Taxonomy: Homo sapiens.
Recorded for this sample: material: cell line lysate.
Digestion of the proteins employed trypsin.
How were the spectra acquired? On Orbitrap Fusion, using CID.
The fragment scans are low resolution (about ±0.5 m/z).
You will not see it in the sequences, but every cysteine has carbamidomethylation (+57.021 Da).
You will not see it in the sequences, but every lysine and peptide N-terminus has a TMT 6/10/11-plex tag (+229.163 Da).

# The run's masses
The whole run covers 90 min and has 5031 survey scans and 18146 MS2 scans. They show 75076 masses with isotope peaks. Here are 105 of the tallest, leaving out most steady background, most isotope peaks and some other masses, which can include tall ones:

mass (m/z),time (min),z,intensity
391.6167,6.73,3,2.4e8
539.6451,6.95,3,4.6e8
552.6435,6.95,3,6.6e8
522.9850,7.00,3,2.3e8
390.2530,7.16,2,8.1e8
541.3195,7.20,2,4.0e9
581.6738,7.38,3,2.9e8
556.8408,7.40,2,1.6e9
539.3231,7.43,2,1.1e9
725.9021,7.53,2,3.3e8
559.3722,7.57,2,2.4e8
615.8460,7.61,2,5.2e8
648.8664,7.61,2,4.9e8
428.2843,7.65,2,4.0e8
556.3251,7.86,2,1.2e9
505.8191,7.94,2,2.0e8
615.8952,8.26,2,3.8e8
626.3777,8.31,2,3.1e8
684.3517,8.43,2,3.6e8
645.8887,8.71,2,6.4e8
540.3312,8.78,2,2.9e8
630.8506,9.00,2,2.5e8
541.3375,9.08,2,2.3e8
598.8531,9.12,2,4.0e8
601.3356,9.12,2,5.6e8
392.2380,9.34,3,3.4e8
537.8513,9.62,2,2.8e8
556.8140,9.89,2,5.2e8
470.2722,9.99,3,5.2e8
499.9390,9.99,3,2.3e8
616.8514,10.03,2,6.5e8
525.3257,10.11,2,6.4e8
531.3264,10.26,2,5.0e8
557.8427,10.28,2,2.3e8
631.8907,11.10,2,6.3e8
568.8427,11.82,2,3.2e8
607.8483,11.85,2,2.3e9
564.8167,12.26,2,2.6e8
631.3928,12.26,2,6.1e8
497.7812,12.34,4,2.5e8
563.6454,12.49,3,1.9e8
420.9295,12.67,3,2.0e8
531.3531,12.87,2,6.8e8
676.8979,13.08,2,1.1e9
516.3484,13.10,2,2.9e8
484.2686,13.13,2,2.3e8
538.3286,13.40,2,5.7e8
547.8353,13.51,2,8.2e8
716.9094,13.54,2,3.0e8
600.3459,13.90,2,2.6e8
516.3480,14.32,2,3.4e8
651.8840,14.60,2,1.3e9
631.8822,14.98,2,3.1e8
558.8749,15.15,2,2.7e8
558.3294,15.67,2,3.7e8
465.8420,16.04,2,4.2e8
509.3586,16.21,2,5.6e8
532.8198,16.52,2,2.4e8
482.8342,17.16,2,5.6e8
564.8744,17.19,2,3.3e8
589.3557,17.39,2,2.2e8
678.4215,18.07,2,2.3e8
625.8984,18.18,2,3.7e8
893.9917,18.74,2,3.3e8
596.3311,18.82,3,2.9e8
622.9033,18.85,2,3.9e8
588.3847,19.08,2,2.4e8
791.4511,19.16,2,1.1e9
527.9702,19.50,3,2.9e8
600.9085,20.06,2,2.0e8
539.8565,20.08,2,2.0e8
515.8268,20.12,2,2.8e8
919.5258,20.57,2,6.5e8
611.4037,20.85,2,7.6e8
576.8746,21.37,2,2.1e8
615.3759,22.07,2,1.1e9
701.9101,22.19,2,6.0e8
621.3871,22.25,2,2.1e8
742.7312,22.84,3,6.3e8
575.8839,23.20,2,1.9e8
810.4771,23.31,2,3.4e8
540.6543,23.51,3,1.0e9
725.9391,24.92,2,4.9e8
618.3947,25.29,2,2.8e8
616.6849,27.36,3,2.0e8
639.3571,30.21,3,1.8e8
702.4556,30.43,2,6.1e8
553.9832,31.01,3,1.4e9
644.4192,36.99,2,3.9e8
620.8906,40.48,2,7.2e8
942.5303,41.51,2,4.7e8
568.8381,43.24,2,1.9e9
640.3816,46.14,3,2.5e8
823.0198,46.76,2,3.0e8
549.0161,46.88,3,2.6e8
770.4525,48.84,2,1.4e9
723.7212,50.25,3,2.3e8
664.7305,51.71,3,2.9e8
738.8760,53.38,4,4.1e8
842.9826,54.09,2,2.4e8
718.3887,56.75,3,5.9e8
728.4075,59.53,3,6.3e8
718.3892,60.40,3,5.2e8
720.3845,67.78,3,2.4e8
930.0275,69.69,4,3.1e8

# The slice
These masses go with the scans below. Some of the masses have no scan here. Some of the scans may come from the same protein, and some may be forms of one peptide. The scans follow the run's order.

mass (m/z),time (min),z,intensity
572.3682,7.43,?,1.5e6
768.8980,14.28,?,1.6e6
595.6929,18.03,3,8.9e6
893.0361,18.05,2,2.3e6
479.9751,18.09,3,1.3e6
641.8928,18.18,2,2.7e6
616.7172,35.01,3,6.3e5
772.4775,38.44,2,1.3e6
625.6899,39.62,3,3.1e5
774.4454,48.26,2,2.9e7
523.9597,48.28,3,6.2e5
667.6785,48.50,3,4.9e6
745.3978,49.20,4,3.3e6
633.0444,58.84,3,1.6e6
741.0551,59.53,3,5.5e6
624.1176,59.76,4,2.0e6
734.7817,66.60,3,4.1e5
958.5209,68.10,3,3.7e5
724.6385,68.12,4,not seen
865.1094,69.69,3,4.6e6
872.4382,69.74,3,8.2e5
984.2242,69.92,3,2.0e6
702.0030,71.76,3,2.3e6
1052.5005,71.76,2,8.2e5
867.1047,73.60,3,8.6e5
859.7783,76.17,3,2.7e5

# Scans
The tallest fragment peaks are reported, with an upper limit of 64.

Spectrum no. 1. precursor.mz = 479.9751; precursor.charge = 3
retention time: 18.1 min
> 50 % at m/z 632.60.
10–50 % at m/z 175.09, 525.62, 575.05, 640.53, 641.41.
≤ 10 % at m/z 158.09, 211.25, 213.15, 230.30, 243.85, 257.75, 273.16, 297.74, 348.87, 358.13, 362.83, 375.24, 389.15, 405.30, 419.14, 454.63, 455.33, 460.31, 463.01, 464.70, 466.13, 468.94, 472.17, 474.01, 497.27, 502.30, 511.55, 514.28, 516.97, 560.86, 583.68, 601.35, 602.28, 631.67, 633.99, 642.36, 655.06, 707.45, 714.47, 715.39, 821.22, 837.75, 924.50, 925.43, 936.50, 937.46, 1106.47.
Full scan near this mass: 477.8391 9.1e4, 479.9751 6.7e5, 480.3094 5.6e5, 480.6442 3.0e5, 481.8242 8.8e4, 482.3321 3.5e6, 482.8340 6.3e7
Possible sequences:
1. QRPLLVLVDR (99%)
Protein: Sec1 family domain-containing protein 1 (SCFD1, Q8WVM8)
Ions assigned:
y1 +R 175.09
y3 +VD 389.15
y4 +L 502.30
y5 +V 601.35
y6 +L 714.47
y8 +PL 924.50
y8++ 463.01
b2 +QR 514.28
b2++ 257.75
b5++ +PLL 419.14
b6++ +V 468.94
b7++ +L 525.62
b8++ +V 575.05
b9++ +D 632.60
y7-H2O++ 405.30
b2-NH3 497.27
b4-NH3 707.45
precursor-H2O+++ 474.01
y5 isotope 602.28
y6 isotope 715.39
y8 isotope 925.43

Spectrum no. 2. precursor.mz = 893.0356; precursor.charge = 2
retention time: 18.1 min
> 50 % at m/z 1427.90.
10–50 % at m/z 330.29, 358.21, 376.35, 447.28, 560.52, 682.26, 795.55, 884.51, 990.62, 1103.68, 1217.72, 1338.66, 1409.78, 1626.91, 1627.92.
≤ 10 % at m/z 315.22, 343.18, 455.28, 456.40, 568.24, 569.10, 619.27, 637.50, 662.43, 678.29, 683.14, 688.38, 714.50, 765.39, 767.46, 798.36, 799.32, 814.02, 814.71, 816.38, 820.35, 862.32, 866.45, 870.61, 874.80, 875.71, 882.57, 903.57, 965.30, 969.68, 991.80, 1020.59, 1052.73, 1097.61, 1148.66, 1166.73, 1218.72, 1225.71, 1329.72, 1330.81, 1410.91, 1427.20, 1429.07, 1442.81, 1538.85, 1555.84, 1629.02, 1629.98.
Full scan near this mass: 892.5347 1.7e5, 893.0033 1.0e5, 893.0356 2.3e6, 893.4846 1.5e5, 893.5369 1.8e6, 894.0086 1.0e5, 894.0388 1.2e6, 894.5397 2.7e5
Possible sequences:
1. QPINISSQQLAK (99%)
Protein: Carbonic anhydrase 13 (CA13, Q8N1Q1)
Ions assigned:
y1 +K 376.35
y2 +A 447.28
y3 +L 560.52
y4 +Q 688.38
y6 +SQ 903.57
y7 +S 990.62
y8 +I 1103.68
y9 +N 1217.72
y11 +PI 1427.90
y11++ 714.50
b1 +Q 358.21
b2 +P 455.28
b3 +I 568.24
b4 +N 682.26
b5 +I 795.55
b6 +S 882.57
b7 +S 969.68
b8 +Q 1097.61
b9 +Q 1225.71
b10 +L 1338.66
b11 +A 1409.78
a1 330.29
a5 767.46
precursor-H2O++ 884.51
b4 isotope 683.14
y7 isotope 991.80
y9 isotope 1218.72
b11 isotope 1410.91
y11 isotope 1429.07

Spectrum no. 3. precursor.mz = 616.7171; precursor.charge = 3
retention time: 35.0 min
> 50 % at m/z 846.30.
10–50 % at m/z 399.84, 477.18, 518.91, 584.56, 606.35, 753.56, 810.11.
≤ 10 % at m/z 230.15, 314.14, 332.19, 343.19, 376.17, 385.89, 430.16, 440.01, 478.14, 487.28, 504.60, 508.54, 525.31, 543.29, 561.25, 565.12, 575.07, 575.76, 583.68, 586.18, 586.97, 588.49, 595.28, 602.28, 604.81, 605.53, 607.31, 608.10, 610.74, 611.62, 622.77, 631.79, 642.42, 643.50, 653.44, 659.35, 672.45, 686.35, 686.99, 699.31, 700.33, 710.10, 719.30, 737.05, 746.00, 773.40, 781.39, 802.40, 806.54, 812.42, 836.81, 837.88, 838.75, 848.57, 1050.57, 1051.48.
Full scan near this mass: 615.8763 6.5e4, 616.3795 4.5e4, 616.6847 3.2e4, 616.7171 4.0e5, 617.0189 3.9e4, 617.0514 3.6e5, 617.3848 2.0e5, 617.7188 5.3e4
Possible sequences:
1. ISIVRPFSIETK (99%)
Protein: Transforming acidic coiled-coil-containing protein 1 (TACC1, O75410)
Ions assigned:
y1 +K 376.17
y3 +ET 606.35
y4 +I 719.30
y5 +S 806.54
y7 +PF 1050.57
y9++ +VR 653.44
y10++ +I 710.10
y11++ +S 753.56
b1 +I 343.19
b2 +S 430.16
b3 +I 543.29
b4 +V 642.42
b5++ +R 399.84
b10++ 686.35
b3-H2O 525.31
y2 or y6++ 477.18
precursor-H2O+++ 610.74
y3 isotope 607.31
y7 isotope 1051.48

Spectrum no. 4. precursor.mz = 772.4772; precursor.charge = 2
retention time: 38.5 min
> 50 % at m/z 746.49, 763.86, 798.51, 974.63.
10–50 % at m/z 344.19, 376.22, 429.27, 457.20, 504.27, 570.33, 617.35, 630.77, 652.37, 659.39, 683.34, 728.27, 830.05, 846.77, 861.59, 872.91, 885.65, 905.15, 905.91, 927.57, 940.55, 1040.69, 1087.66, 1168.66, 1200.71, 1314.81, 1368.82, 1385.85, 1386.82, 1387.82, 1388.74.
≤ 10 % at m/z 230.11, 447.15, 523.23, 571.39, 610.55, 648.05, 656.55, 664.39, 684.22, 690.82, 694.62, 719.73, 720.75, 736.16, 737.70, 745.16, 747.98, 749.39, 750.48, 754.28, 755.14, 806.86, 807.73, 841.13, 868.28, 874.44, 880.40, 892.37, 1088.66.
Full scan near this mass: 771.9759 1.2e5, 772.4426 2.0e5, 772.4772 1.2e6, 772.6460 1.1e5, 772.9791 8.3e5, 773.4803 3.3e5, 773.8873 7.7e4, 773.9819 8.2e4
Possible sequences:
1. NLLLDELQK (99%)
Protein: tRNA (cytosine(72)-C(5))-methyltransferase NSUN6 (NSUN6, Q8TEA1)
Ions assigned:
y1 +K 376.22
y2 +Q 504.27
y3 +L 617.35
y4 +E 746.49
y5 +D 861.59
y6 +L 974.63
y7 +L 1087.66
y8 +L 1200.71
b1 +N 344.19
b2 +L 457.20
b3 +L 570.33
b4 +L 683.34
b5 +D 798.51
b6 +E 927.57
b7 +L 1040.69
b8 +Q 1168.66
a2 429.27
precursor-H2O++ 763.86
b3 isotope 571.39
b4 isotope 684.22
y7 isotope 1088.66

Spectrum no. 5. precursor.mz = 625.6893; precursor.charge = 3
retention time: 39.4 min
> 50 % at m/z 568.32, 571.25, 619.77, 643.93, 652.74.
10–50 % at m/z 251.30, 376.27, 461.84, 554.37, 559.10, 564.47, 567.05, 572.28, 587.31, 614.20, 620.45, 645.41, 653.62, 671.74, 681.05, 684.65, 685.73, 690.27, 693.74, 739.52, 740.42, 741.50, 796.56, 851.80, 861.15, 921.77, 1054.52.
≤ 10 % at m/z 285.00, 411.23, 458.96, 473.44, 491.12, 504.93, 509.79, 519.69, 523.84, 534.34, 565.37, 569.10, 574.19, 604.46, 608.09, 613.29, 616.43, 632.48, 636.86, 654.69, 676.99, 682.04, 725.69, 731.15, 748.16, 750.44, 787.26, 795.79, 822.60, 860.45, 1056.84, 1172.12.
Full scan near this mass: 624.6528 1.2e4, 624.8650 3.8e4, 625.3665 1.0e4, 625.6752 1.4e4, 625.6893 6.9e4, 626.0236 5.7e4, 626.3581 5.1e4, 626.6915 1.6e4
Possible sequences:
1. LIDLHTNVATAVLEH (99%)
Protein: Sec1 family domain-containing protein 1 (SCFD1, Q8WVM8)
Ions assigned:
y5 568.32
y10 1054.52
y12++ +LH 652.74
b3 +LID 571.25
b4 +L 684.65
b6++ +HT 461.84
b11++ 690.27
b12++ +V 739.52
b14++ +LE 860.45
y11-H2O++ 587.31
y12-H2O++ 643.93
b7-H2O++ 509.79
b10-H2O++ 645.41
b11-H2O++ 681.05
b5++ or y8-H2O++ 411.23
precursor-H2O+++ 619.77
b3 isotope 572.28
b4 isotope 685.73

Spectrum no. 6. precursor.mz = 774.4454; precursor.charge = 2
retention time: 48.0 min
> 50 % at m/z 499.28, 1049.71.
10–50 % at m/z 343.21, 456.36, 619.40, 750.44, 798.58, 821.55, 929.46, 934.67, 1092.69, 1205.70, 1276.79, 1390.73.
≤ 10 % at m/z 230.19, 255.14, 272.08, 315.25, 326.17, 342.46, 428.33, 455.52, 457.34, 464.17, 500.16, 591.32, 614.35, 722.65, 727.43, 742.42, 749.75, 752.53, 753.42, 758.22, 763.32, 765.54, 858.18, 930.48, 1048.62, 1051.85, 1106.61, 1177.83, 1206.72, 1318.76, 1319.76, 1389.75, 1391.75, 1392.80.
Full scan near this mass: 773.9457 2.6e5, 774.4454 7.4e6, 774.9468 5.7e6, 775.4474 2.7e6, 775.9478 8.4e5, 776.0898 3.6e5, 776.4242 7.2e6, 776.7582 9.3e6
Possible sequences:
1. LLYMAIDGVAPR (99%)
Protein: 5'-3' exoribonuclease 2 (XRN2, Q9H0D6)
Ions assigned:
y2 +PR 272.08
y5 +GVA 499.28
y6 +D 614.35
y7 +I 727.43
y8 +A 798.58
y9 +M 929.46
y10 +Y 1092.69
y11 +L 1205.70
b2 +LL 456.36
b3 +Y 619.40
b4 +M 750.44
b5 +A 821.55
b6 +I 934.67
b7 +D 1049.71
b8 +G 1106.61
b10 +VA 1276.79
y2-NH3 255.14
y3-NH3 326.17
a1 315.25
a2 428.33
a3 591.32
y3 or b1 343.21
precursor-H2O++ 765.54
b2 isotope 457.34
y5 isotope 500.16
y9 isotope 930.48
y11 isotope 1206.72

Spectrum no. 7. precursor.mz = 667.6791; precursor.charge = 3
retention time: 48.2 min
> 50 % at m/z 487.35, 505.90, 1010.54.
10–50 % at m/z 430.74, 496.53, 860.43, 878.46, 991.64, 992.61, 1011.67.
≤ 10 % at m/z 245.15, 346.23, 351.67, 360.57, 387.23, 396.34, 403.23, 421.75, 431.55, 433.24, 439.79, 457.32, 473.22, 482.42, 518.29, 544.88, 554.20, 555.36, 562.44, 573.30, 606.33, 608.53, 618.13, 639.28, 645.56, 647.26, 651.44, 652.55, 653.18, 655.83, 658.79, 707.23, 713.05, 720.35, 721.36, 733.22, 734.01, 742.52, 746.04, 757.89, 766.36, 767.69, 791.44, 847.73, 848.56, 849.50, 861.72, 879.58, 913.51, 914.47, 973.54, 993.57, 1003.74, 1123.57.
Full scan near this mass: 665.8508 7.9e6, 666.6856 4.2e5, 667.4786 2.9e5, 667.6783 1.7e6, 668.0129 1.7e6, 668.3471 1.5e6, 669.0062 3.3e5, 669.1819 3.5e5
Possible sequences:
1. ELTM(ox)ASLPFTFDVER (99%)
Protein: 5'-3' exoribonuclease 2 (XRN2, Q9H0D6)
Ions assigned:
y3 +VER 403.23
y4 +D 518.29
y6 +TF 766.36
y7 +F 913.51
y7++ 457.32
y8 +P 1010.54
y8++ 505.90
y9 +L 1123.57
y9++ 562.44
b4 720.35
b5 +A 791.44
b6 +S 878.46
b6++ 439.79
b7 +L 991.64
b7++ 496.53
b8++ +P 544.88
b11++ +FTF 742.52
b13++ +DV 849.50
y5-H2O 647.26
b4-H2O++ 351.67
b6-H2O 860.43
b7-H2O 973.54
b7-H2O++ 487.35
b4 isotope 721.36
b6 isotope 879.58
y7 isotope 914.47
b7 isotope 992.61
y8 isotope 1011.67

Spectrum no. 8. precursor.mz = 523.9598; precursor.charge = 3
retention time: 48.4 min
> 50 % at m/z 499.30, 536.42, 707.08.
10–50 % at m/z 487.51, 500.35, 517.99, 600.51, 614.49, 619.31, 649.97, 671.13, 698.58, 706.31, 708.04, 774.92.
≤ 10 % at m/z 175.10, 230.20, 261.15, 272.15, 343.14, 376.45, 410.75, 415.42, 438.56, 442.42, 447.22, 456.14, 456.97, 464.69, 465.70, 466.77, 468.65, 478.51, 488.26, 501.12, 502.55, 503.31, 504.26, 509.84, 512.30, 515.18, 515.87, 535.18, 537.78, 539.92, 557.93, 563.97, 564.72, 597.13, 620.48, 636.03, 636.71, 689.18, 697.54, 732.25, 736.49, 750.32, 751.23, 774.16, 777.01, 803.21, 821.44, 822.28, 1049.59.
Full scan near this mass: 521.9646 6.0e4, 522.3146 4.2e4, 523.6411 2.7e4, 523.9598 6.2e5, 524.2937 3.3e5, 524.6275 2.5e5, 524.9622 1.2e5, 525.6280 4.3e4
Against scan 6, this peptide measures about 21.98 Da heavier. The peaks in common include scan 6's b3, b4, b5, y2 and y5.
Possible sequences:
1. LLYMAIDGVAPR and a sodium ion in place of a proton (+21.982 Da), position not fixed by the fragments (90%)
Protein: 5'-3' exoribonuclease 2 (XRN2, Q9H0D6)
Ions assigned:
y1 +R 175.10
y2 +P 272.15
y5 +GVA 499.30
y8++ +AID(na) 410.75
y10++ +YM 557.93
b3 +LLY 619.31
b4 +M 750.32
b5 +A 821.44
b7++ +ID(na) 536.42
b8++ +G 564.72
b10++ +VA 649.97
b11++ +P 698.58
b9++ or y11++ 614.49
precursor-H2O+++ 517.99
b3 isotope 620.48
b5 isotope 822.28

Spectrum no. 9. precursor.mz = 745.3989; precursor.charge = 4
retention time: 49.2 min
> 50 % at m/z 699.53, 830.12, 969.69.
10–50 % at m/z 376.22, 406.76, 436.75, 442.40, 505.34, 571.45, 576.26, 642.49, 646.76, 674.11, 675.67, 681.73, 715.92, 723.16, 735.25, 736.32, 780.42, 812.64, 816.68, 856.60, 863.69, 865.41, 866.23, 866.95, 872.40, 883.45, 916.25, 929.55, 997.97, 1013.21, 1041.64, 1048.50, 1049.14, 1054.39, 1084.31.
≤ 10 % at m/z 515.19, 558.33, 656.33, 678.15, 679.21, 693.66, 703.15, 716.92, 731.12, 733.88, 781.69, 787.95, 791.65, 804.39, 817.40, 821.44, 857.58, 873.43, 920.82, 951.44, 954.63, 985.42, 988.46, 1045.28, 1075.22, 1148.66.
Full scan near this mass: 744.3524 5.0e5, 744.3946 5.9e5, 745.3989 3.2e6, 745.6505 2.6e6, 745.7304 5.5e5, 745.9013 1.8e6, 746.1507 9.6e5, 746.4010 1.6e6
Possible sequences:
1. ILGEGIAASPEHIDVVYLHGYGWPR (99%)
Protein: Peroxisomal bifunctional enzyme (EHHADH, Q08426)
Ions assigned:
y4 515.19
y6 +GY 735.25
y7 +H 872.40
y7++ 436.75
y8 +L 985.42
y9 +Y 1148.66
y11++ +VV 674.11
y13++ +ID 787.95
y14++ +H 856.60
y14+++ 571.45
y16++ +PE 969.69
y16+++ 646.76
y17++ +S 1013.21
y17+++ 675.67
y18++ +A 1048.50
y19++ +A 1084.31
b4 642.49
b5 +G 699.53
b6 +I 812.64
b7 +A 883.45
b8 +A 954.63
b9 +S 1041.64
b12++ +PEH 703.15
b15++ +IDV 866.95
b16++ +V 916.25
b17++ +Y 997.97
b18++ +L 1054.39
y19-H2O++ 1075.22
b18-H2O++ 1045.28
y6 isotope 736.32
y7 isotope 873.43

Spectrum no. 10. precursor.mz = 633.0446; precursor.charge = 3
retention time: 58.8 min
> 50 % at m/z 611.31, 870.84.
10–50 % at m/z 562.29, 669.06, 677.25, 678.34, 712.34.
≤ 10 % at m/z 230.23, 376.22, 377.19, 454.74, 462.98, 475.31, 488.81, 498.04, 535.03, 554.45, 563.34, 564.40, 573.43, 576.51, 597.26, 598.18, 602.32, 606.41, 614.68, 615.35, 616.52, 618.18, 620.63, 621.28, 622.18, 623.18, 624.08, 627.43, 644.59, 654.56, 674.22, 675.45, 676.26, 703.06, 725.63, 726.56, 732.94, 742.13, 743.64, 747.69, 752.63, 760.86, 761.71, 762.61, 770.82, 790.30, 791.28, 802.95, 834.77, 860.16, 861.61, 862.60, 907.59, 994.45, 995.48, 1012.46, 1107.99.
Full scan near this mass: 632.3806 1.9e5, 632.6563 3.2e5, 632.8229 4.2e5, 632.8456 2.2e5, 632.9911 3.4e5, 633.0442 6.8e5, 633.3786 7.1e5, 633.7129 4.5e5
Possible sequences: unassigned

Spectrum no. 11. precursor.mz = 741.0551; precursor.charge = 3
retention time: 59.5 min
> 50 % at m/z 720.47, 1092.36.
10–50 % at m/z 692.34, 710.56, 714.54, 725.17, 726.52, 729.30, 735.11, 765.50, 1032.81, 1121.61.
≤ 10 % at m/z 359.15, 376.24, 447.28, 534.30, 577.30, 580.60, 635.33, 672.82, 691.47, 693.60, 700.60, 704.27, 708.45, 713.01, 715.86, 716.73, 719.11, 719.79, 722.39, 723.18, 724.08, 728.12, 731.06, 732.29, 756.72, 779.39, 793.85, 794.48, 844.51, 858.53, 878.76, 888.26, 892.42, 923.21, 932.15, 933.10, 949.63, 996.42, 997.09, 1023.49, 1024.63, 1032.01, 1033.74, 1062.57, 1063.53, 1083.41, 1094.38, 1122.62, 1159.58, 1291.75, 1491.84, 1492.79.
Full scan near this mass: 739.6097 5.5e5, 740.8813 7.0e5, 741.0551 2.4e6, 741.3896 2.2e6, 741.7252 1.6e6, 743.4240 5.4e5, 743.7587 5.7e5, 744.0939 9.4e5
Possible sequences: unknown

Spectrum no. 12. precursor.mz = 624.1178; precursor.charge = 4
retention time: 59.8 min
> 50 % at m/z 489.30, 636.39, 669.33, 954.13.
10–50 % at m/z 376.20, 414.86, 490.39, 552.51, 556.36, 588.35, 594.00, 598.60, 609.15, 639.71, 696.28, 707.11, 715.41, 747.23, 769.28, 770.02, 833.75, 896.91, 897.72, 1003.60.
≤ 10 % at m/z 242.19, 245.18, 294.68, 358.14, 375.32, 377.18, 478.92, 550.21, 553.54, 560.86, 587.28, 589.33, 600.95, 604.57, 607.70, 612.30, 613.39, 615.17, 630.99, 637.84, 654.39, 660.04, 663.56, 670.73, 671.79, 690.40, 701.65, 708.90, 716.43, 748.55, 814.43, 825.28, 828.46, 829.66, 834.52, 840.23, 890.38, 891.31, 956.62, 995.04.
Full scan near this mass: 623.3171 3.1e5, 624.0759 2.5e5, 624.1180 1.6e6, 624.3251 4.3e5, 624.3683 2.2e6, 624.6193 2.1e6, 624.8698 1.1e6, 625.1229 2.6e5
Possible sequences:
1. EDIQIQFLPDHINIVLK (99%)
Protein: NudC domain-containing protein 1 (NUDCD1, Q96RS6)
Ions assigned:
y1 +K 376.20
y2 +L 489.30
y2++ 245.18
y3 +V 588.35
y4 +I 701.65
y9++ 639.71
y10++ +L 696.28
y11++ +F 769.28
y12++ +Q 833.75
y12+++ 556.36
y13+++ +I 594.00
y14++ +Q 954.13
y14+++ 636.39
b3 +EDI 587.28
b4 +Q 715.41
b5 +I 828.46
b5++ 414.86
b6 +Q 956.62
b6++ 478.92
b7++ +F 552.51
b8++ +L 609.15
b13++ 896.91
y1 isotope 377.18
y2 isotope 490.39
y3 isotope 589.33
b4 isotope 716.43
b5 isotope 829.66

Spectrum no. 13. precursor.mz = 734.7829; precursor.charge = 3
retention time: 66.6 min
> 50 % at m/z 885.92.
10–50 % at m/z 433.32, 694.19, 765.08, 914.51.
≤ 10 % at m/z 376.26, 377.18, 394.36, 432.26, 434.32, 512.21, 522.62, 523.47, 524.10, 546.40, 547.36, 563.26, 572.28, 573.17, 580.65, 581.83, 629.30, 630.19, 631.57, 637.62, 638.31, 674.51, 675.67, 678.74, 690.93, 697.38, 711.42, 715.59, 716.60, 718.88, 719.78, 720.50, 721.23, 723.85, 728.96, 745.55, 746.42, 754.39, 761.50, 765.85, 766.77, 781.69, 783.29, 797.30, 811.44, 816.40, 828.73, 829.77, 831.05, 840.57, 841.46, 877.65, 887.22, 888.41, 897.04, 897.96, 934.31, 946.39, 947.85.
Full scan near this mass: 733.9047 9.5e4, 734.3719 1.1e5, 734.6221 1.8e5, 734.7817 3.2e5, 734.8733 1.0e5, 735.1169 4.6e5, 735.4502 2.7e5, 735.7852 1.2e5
Possible sequences:
1. GLALLNGEYLLAAQLGK (99%)
Protein: WD repeat-containing protein 18 (WDR18, Q9BV38)
Ions assigned:
y1 +K 376.26
y2 +G 433.32
y3 +L 546.40
y4 +Q 674.51
y5 +A 745.55
b11++ 694.19
b13++ +AA 765.08
b15++ +QL 885.92
b16++ +G 914.51
a7 840.57
y1 isotope 377.18
y2 isotope 434.32
y3 isotope 547.36
y4 isotope 675.67
y5 isotope 746.42

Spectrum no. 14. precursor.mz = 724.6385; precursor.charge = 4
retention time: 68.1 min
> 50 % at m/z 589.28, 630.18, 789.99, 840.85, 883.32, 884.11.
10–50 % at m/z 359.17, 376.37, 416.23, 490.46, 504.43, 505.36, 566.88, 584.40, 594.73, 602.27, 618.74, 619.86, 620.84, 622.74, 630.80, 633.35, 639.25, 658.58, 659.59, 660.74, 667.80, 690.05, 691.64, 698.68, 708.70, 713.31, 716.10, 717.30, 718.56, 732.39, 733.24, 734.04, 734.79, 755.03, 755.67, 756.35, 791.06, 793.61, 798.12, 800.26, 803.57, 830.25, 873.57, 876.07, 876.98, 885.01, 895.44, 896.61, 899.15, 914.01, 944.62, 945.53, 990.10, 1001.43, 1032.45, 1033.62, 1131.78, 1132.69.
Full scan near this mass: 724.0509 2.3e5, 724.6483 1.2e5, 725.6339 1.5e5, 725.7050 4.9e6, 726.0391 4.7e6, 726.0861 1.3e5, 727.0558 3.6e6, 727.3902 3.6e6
Possible sequences: not identified

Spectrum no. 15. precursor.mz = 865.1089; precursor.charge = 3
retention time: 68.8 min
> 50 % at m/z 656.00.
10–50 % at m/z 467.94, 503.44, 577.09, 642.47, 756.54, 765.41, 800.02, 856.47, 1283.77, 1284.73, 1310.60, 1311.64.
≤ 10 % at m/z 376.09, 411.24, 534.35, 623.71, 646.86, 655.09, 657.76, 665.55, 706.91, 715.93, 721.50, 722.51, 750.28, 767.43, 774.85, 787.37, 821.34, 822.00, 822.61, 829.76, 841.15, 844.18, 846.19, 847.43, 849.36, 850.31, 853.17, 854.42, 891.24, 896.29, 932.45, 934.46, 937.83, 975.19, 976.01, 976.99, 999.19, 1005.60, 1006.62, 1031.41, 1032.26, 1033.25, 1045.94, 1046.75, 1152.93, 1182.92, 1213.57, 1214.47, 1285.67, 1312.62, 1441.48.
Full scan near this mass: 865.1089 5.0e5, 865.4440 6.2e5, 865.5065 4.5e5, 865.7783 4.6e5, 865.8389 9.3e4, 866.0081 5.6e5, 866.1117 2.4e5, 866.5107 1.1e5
Possible sequences:
1. LFPYALAFMPPGYEEDM(ox)K (99%)
Protein: N-alpha-acetyltransferase 15, NatA auxiliary subunit (NAA15, Q9BXJ9)
Ions assigned:
y4 767.43
y8 1213.57
y9 +P 1310.60
y9++ 656.00
y10++ +M 721.50
b6 934.46
b6++ 467.94
b7 +A 1005.60
b7++ 503.44
b8++ +F 577.09
b9 +M 1283.77
b9++ 642.47
y9-H2O++ 646.86
b5 or y12-H2O++ 821.34
b7 isotope 1006.62
y8 isotope 1214.47
b9 isotope 1284.73
y9 isotope 1311.64

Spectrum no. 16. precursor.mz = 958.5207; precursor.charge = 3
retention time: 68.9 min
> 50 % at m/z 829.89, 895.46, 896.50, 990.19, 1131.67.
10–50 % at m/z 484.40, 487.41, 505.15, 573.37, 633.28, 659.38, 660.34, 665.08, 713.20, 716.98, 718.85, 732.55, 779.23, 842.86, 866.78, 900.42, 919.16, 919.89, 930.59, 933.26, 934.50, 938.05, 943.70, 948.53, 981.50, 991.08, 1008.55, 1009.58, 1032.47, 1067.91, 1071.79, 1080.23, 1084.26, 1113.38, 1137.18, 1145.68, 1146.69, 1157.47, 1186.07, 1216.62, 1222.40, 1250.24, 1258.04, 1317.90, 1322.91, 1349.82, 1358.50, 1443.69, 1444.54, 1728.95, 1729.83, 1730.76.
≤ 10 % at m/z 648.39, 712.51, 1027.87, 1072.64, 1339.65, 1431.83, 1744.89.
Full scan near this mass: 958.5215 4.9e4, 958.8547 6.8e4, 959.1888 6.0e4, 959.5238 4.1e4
Possible sequences:
1. EATADISDVWLNLAHIYVEQK (99%)
Protein: RNA polymerase-associated protein CTR9 homolog (CTR9, Q6PD62)
Ions assigned:
y3 +EQK 633.28
y4 +V 732.55
y5 +Y 895.46
y6 +I 1008.55
y7 +H 1145.68
y7++ 573.37
y8 +A 1216.62
y10 +NL 1443.69
y11++ +L 779.23
y20++ 1258.04
b8 1032.47
b9 +V 1131.67
b10++ +W 659.38
b13++ +LNL 829.89
b14 +A 1728.95
b15++ +H 933.26
b16++ +I 990.19
b17++ +Y 1071.79
b19++ +VE 1186.07
y5 isotope 896.50
y6 isotope 1009.58
y10 isotope 1444.54
b14 isotope 1729.83

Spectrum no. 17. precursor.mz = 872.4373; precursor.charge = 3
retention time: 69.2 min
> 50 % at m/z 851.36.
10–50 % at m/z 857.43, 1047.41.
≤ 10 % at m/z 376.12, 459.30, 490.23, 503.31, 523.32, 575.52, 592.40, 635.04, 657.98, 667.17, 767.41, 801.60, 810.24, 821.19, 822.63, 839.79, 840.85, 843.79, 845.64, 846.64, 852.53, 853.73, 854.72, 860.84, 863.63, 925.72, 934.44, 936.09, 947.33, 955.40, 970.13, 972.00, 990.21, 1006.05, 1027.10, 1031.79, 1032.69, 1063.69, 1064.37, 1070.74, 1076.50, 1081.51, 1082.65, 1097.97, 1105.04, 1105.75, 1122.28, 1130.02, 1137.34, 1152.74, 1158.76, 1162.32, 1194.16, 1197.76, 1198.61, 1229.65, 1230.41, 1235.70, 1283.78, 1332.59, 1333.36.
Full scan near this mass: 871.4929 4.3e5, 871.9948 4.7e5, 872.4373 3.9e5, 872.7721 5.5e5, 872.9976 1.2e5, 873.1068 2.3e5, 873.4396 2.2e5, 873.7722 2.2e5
Possible sequences:
1. LFPYALAFMPPGYEEDM(ox)K plus a sodium ion in place of a proton (+21.982 Da), site not determined (40%)
2. none of these (60%)
Protein: N-alpha-acetyltransferase 15, NatA auxiliary subunit (NAA15, Q9BXJ9), if the peptide is right
Ions assigned:
y9 1332.59
y9++ 667.17
y16++ 1063.69
y17++ +F 1137.34
b2 +LF 490.23
b16++ 1047.41
y15-H2O++ 1006.05

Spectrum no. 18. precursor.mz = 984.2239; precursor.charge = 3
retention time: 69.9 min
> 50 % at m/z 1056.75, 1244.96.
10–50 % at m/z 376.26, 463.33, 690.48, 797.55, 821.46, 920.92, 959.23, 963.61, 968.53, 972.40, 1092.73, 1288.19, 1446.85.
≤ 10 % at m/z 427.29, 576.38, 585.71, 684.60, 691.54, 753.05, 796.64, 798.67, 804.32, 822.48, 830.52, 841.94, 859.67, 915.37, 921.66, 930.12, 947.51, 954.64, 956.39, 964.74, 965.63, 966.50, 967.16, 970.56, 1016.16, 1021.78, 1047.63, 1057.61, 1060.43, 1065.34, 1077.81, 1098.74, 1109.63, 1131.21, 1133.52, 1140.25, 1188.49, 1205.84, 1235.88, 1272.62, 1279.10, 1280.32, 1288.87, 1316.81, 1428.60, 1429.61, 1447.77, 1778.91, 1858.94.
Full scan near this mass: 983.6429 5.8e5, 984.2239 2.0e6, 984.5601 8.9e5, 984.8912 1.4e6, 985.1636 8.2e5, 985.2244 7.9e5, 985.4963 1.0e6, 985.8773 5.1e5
Possible sequences:
1. LLEVIPSQYSSPTTIATVMNLSK (99%)
Protein: Peroxisomal bifunctional enzyme (EHHADH, Q08426)
Ions assigned:
y1 +K 376.26
y2 +S 463.33
y3 +L 576.38
y4 +N 690.48
y5 +M 821.46
y8 +ATV 1092.73
y9 +I 1205.84
y12++ +PTT 753.05
y13++ +S 796.64
y15++ +YS 921.66
y18++ +PSQ 1077.81
b4 684.60
b5 +I 797.55
b8 +PSQ 1109.63
b9 +Y 1272.62
b11 +SS 1446.85
b15 1858.94
b15++ 930.12
b16++ +A 965.63
b17++ +T 1016.16
b19++ +VM 1131.21
b21++ +NL 1244.96
b22++ +S 1288.19
b7-H2O 963.61
b18-H2O++ 1056.75
b21-H2O++ 1235.88
y4 isotope 691.54
b5 isotope 798.67
y5 isotope 822.48
b7-H2O isotope 964.74
b11 isotope 1447.77

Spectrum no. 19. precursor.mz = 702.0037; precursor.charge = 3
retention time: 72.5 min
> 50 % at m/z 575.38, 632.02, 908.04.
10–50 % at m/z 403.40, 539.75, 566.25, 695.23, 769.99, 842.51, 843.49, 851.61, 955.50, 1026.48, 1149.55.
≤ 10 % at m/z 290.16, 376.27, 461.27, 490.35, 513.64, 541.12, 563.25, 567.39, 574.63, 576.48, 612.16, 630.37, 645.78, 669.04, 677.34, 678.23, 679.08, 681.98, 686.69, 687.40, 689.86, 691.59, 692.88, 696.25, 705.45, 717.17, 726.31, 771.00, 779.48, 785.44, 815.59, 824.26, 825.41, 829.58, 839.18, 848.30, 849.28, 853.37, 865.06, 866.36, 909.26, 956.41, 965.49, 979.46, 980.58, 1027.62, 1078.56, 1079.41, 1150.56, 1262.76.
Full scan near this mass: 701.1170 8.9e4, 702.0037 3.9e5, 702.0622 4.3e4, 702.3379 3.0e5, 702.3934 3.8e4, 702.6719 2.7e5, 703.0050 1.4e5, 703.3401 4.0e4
Possible sequences:
1. NEDEMMVAIFEYIDR (99%)
Protein: 5'-3' exoribonuclease 2 (XRN2, Q9H0D6)
Ions assigned:
y2 +DR 290.16
y3 +I 403.40
y4 +Y 566.25
y5 +E 695.23
y6 +F 842.51
y7 +I 955.50
y8 +A 1026.48
y9++ +V 563.25
b5 848.30
b6 +M 979.46
b6++ 490.35
b7 +V 1078.56
b7++ 539.75
b8 +A 1149.55
b8++ 575.38
b9 +I 1262.76
b9++ 632.02
b10++ +F 705.45
b11++ +E 769.99
b12++ +Y 851.61
b13++ +I 908.04
b14++ +D 965.49
y5-H2O 677.34
y4 isotope 567.39
y5-H2O isotope 678.23
y5 isotope 696.25
y6 isotope 843.49
b5 isotope 849.28
y7 isotope 956.41
b6 isotope 980.58
y8 isotope 1027.62
b7 isotope 1079.41
b8 isotope 1150.56

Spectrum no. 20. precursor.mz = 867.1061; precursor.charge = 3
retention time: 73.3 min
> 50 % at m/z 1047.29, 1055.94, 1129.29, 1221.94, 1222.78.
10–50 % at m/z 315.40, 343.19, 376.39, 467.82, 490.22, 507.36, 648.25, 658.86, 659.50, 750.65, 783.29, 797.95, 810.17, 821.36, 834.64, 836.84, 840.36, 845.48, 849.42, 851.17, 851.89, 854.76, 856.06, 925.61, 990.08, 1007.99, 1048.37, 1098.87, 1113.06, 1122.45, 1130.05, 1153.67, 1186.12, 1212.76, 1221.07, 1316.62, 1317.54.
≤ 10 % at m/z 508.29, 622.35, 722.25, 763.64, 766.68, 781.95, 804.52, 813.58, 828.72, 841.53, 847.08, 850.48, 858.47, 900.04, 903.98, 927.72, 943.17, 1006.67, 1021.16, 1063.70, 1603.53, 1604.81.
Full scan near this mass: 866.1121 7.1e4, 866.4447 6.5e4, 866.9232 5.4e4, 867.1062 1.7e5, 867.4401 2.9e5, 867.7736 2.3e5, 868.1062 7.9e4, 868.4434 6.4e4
Possible sequences:
1. LFPYALAFMPPGYEEDMK with a sodium ion in place of a proton (+21.982 Da) (unlocalised) (90%)
Protein: N-alpha-acetyltransferase 15, NatA auxiliary subunit (NAA15, Q9BXJ9)
Ions assigned:
y2 +MK 507.36
y3 +D 622.35
y7 1122.45
y9 +PP 1316.62
y9++ 658.86
y11++ +FM 797.95
y14++ +ALA 925.61
y16++ +PY 1055.94
y17++ +F 1129.29
b1 +L 343.19
b2 +F 490.22
b5 +PYA 821.36
b13++ 849.42
b16++ +E(na)ED 1047.29
b5-NH3 804.52
y1 or y4++ 376.39
y2 isotope 508.29
y9 isotope 1317.54

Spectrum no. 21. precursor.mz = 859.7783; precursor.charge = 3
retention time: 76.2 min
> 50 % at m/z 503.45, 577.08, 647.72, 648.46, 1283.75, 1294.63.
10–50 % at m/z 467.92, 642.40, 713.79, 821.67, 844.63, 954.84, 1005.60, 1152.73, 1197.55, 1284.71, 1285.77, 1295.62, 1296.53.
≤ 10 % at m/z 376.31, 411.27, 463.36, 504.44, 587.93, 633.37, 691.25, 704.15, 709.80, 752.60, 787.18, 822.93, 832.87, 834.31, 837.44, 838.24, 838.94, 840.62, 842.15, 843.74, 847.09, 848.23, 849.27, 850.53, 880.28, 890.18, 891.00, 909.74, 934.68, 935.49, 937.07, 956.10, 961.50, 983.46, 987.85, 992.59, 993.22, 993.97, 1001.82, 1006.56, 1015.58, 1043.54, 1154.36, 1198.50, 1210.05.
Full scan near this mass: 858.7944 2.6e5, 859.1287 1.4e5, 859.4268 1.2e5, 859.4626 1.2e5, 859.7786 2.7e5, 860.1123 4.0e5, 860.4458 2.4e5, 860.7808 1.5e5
Relative to scan 15, this peptide measures about 15.99 Da lighter. Shared peaks include scan 15's b6, b6++, b7, b7++, b8++, b9 and b9++. Shifted by that mass, divided by the ion's charge: scan 15's y8 to 1197.55, y9 to 1294.63, y9++ to 647.72, y10++ to 713.79.
Possible sequences:
1. LFPYALAFMPPGYEEDMK (99%)
Protein: N-alpha-acetyltransferase 15, NatA auxiliary subunit (NAA15, Q9BXJ9)
Ions assigned:
y1 +K 376.31
y6 1043.54
y8 +PG 1197.55
y9 +P 1294.63
y9++ 647.72
y10++ +M 713.79
y11++ +F 787.18
b6 934.68
b6++ 467.92
b7 +A 1005.60
b7++ 503.45
b8 +F 1152.73
b8++ 577.08
b9 +M 1283.75
b9++ 642.40
b13++ 849.27
b9-H2O++ 633.37
b13-H2O++ 840.62
b7 isotope 1006.56
y8 isotope 1198.50
b9 isotope 1284.71
y9 isotope 1295.62

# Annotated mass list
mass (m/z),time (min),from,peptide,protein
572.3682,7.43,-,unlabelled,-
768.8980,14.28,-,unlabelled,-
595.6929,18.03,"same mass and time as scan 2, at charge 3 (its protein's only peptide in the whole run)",QPINISSQQLAK,CA13 (rests on one peptide)
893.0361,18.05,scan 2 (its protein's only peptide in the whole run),QPINISSQQLAK,CA13 (rests on one peptide)
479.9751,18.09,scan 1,QRPLLVLVDR,SCFD1
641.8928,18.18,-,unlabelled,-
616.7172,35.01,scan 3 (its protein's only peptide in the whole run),ISIVRPFSIETK,TACC1 (rests on one peptide)
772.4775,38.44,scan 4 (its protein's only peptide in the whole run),NLLLDELQK,NSUN6 (rests on one peptide)
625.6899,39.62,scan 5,LIDLHTNVATAVLEH,SCFD1
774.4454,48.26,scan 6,LLYMAIDGVAPR,XRN2
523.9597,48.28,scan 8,"LLYMAIDGVAPR plus a sodium ion in place of a proton (+21.982 Da), site not determined",XRN2
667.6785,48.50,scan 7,ELTM(ox)ASLPFTFDVER,XRN2
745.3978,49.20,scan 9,ILGEGIAASPEHIDVVYLHGYGWPR,EHHADH
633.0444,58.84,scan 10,unlabelled,-
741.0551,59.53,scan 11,unlabelled,-
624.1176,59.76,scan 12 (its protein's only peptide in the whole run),EDIQIQFLPDHINIVLK,NUDCD1 (rests on one peptide)
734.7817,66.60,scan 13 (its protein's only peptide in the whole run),GLALLNGEYLLAAQLGK,WDR18 (rests on one peptide)
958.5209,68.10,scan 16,EATADISDVWLNLAHIYVEQK,CTR9
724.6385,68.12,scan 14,unlabelled,-
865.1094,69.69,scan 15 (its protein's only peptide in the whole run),LFPYALAFMPPGYEEDM(ox)K,NAA15 (rests on one peptide)
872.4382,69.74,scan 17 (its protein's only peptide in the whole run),LFPYALAFMPPGYEEDM(ox)K with a sodium ion in place of a proton (+21.982 Da); the site is not settled (only a guess),"NAA15, if the peptide is right (rests on one peptide)"
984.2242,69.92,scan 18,LLEVIPSQYSSPTTIATVMNLSK,EHHADH
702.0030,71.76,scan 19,NEDEMMVAIFEYIDR,XRN2
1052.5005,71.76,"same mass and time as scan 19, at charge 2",NEDEMMVAIFEYIDR,XRN2
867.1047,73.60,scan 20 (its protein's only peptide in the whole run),LFPYALAFMPPGYEEDMK with a sodium ion in place of a proton (+21.982 Da) (unlocalised),NAA15 (rests on one peptide)
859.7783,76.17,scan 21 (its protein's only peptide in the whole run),LFPYALAFMPPGYEEDMK,NAA15 (rests on one peptide)

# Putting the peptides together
- Scans 1 and 5: 2 peptides of Sec1 family domain-containing protein 1 (SCFD1, Q8WVM8). These scans cover residues 254-263 and 398-412 of its 642 residues.
- Scans 6, 7, 8 and 19: 3 peptides of 5'-3' exoribonuclease 2 (XRN2, Q9H0D6). These scans cover residues 73-87, 97-108 and 316-330 of its 950 residues.
- Scans 9 and 18: 2 peptides of Peroxisomal bifunctional enzyme (EHHADH, Q08426). These scans cover residues 442-464 and 634-658 of its 723 residues.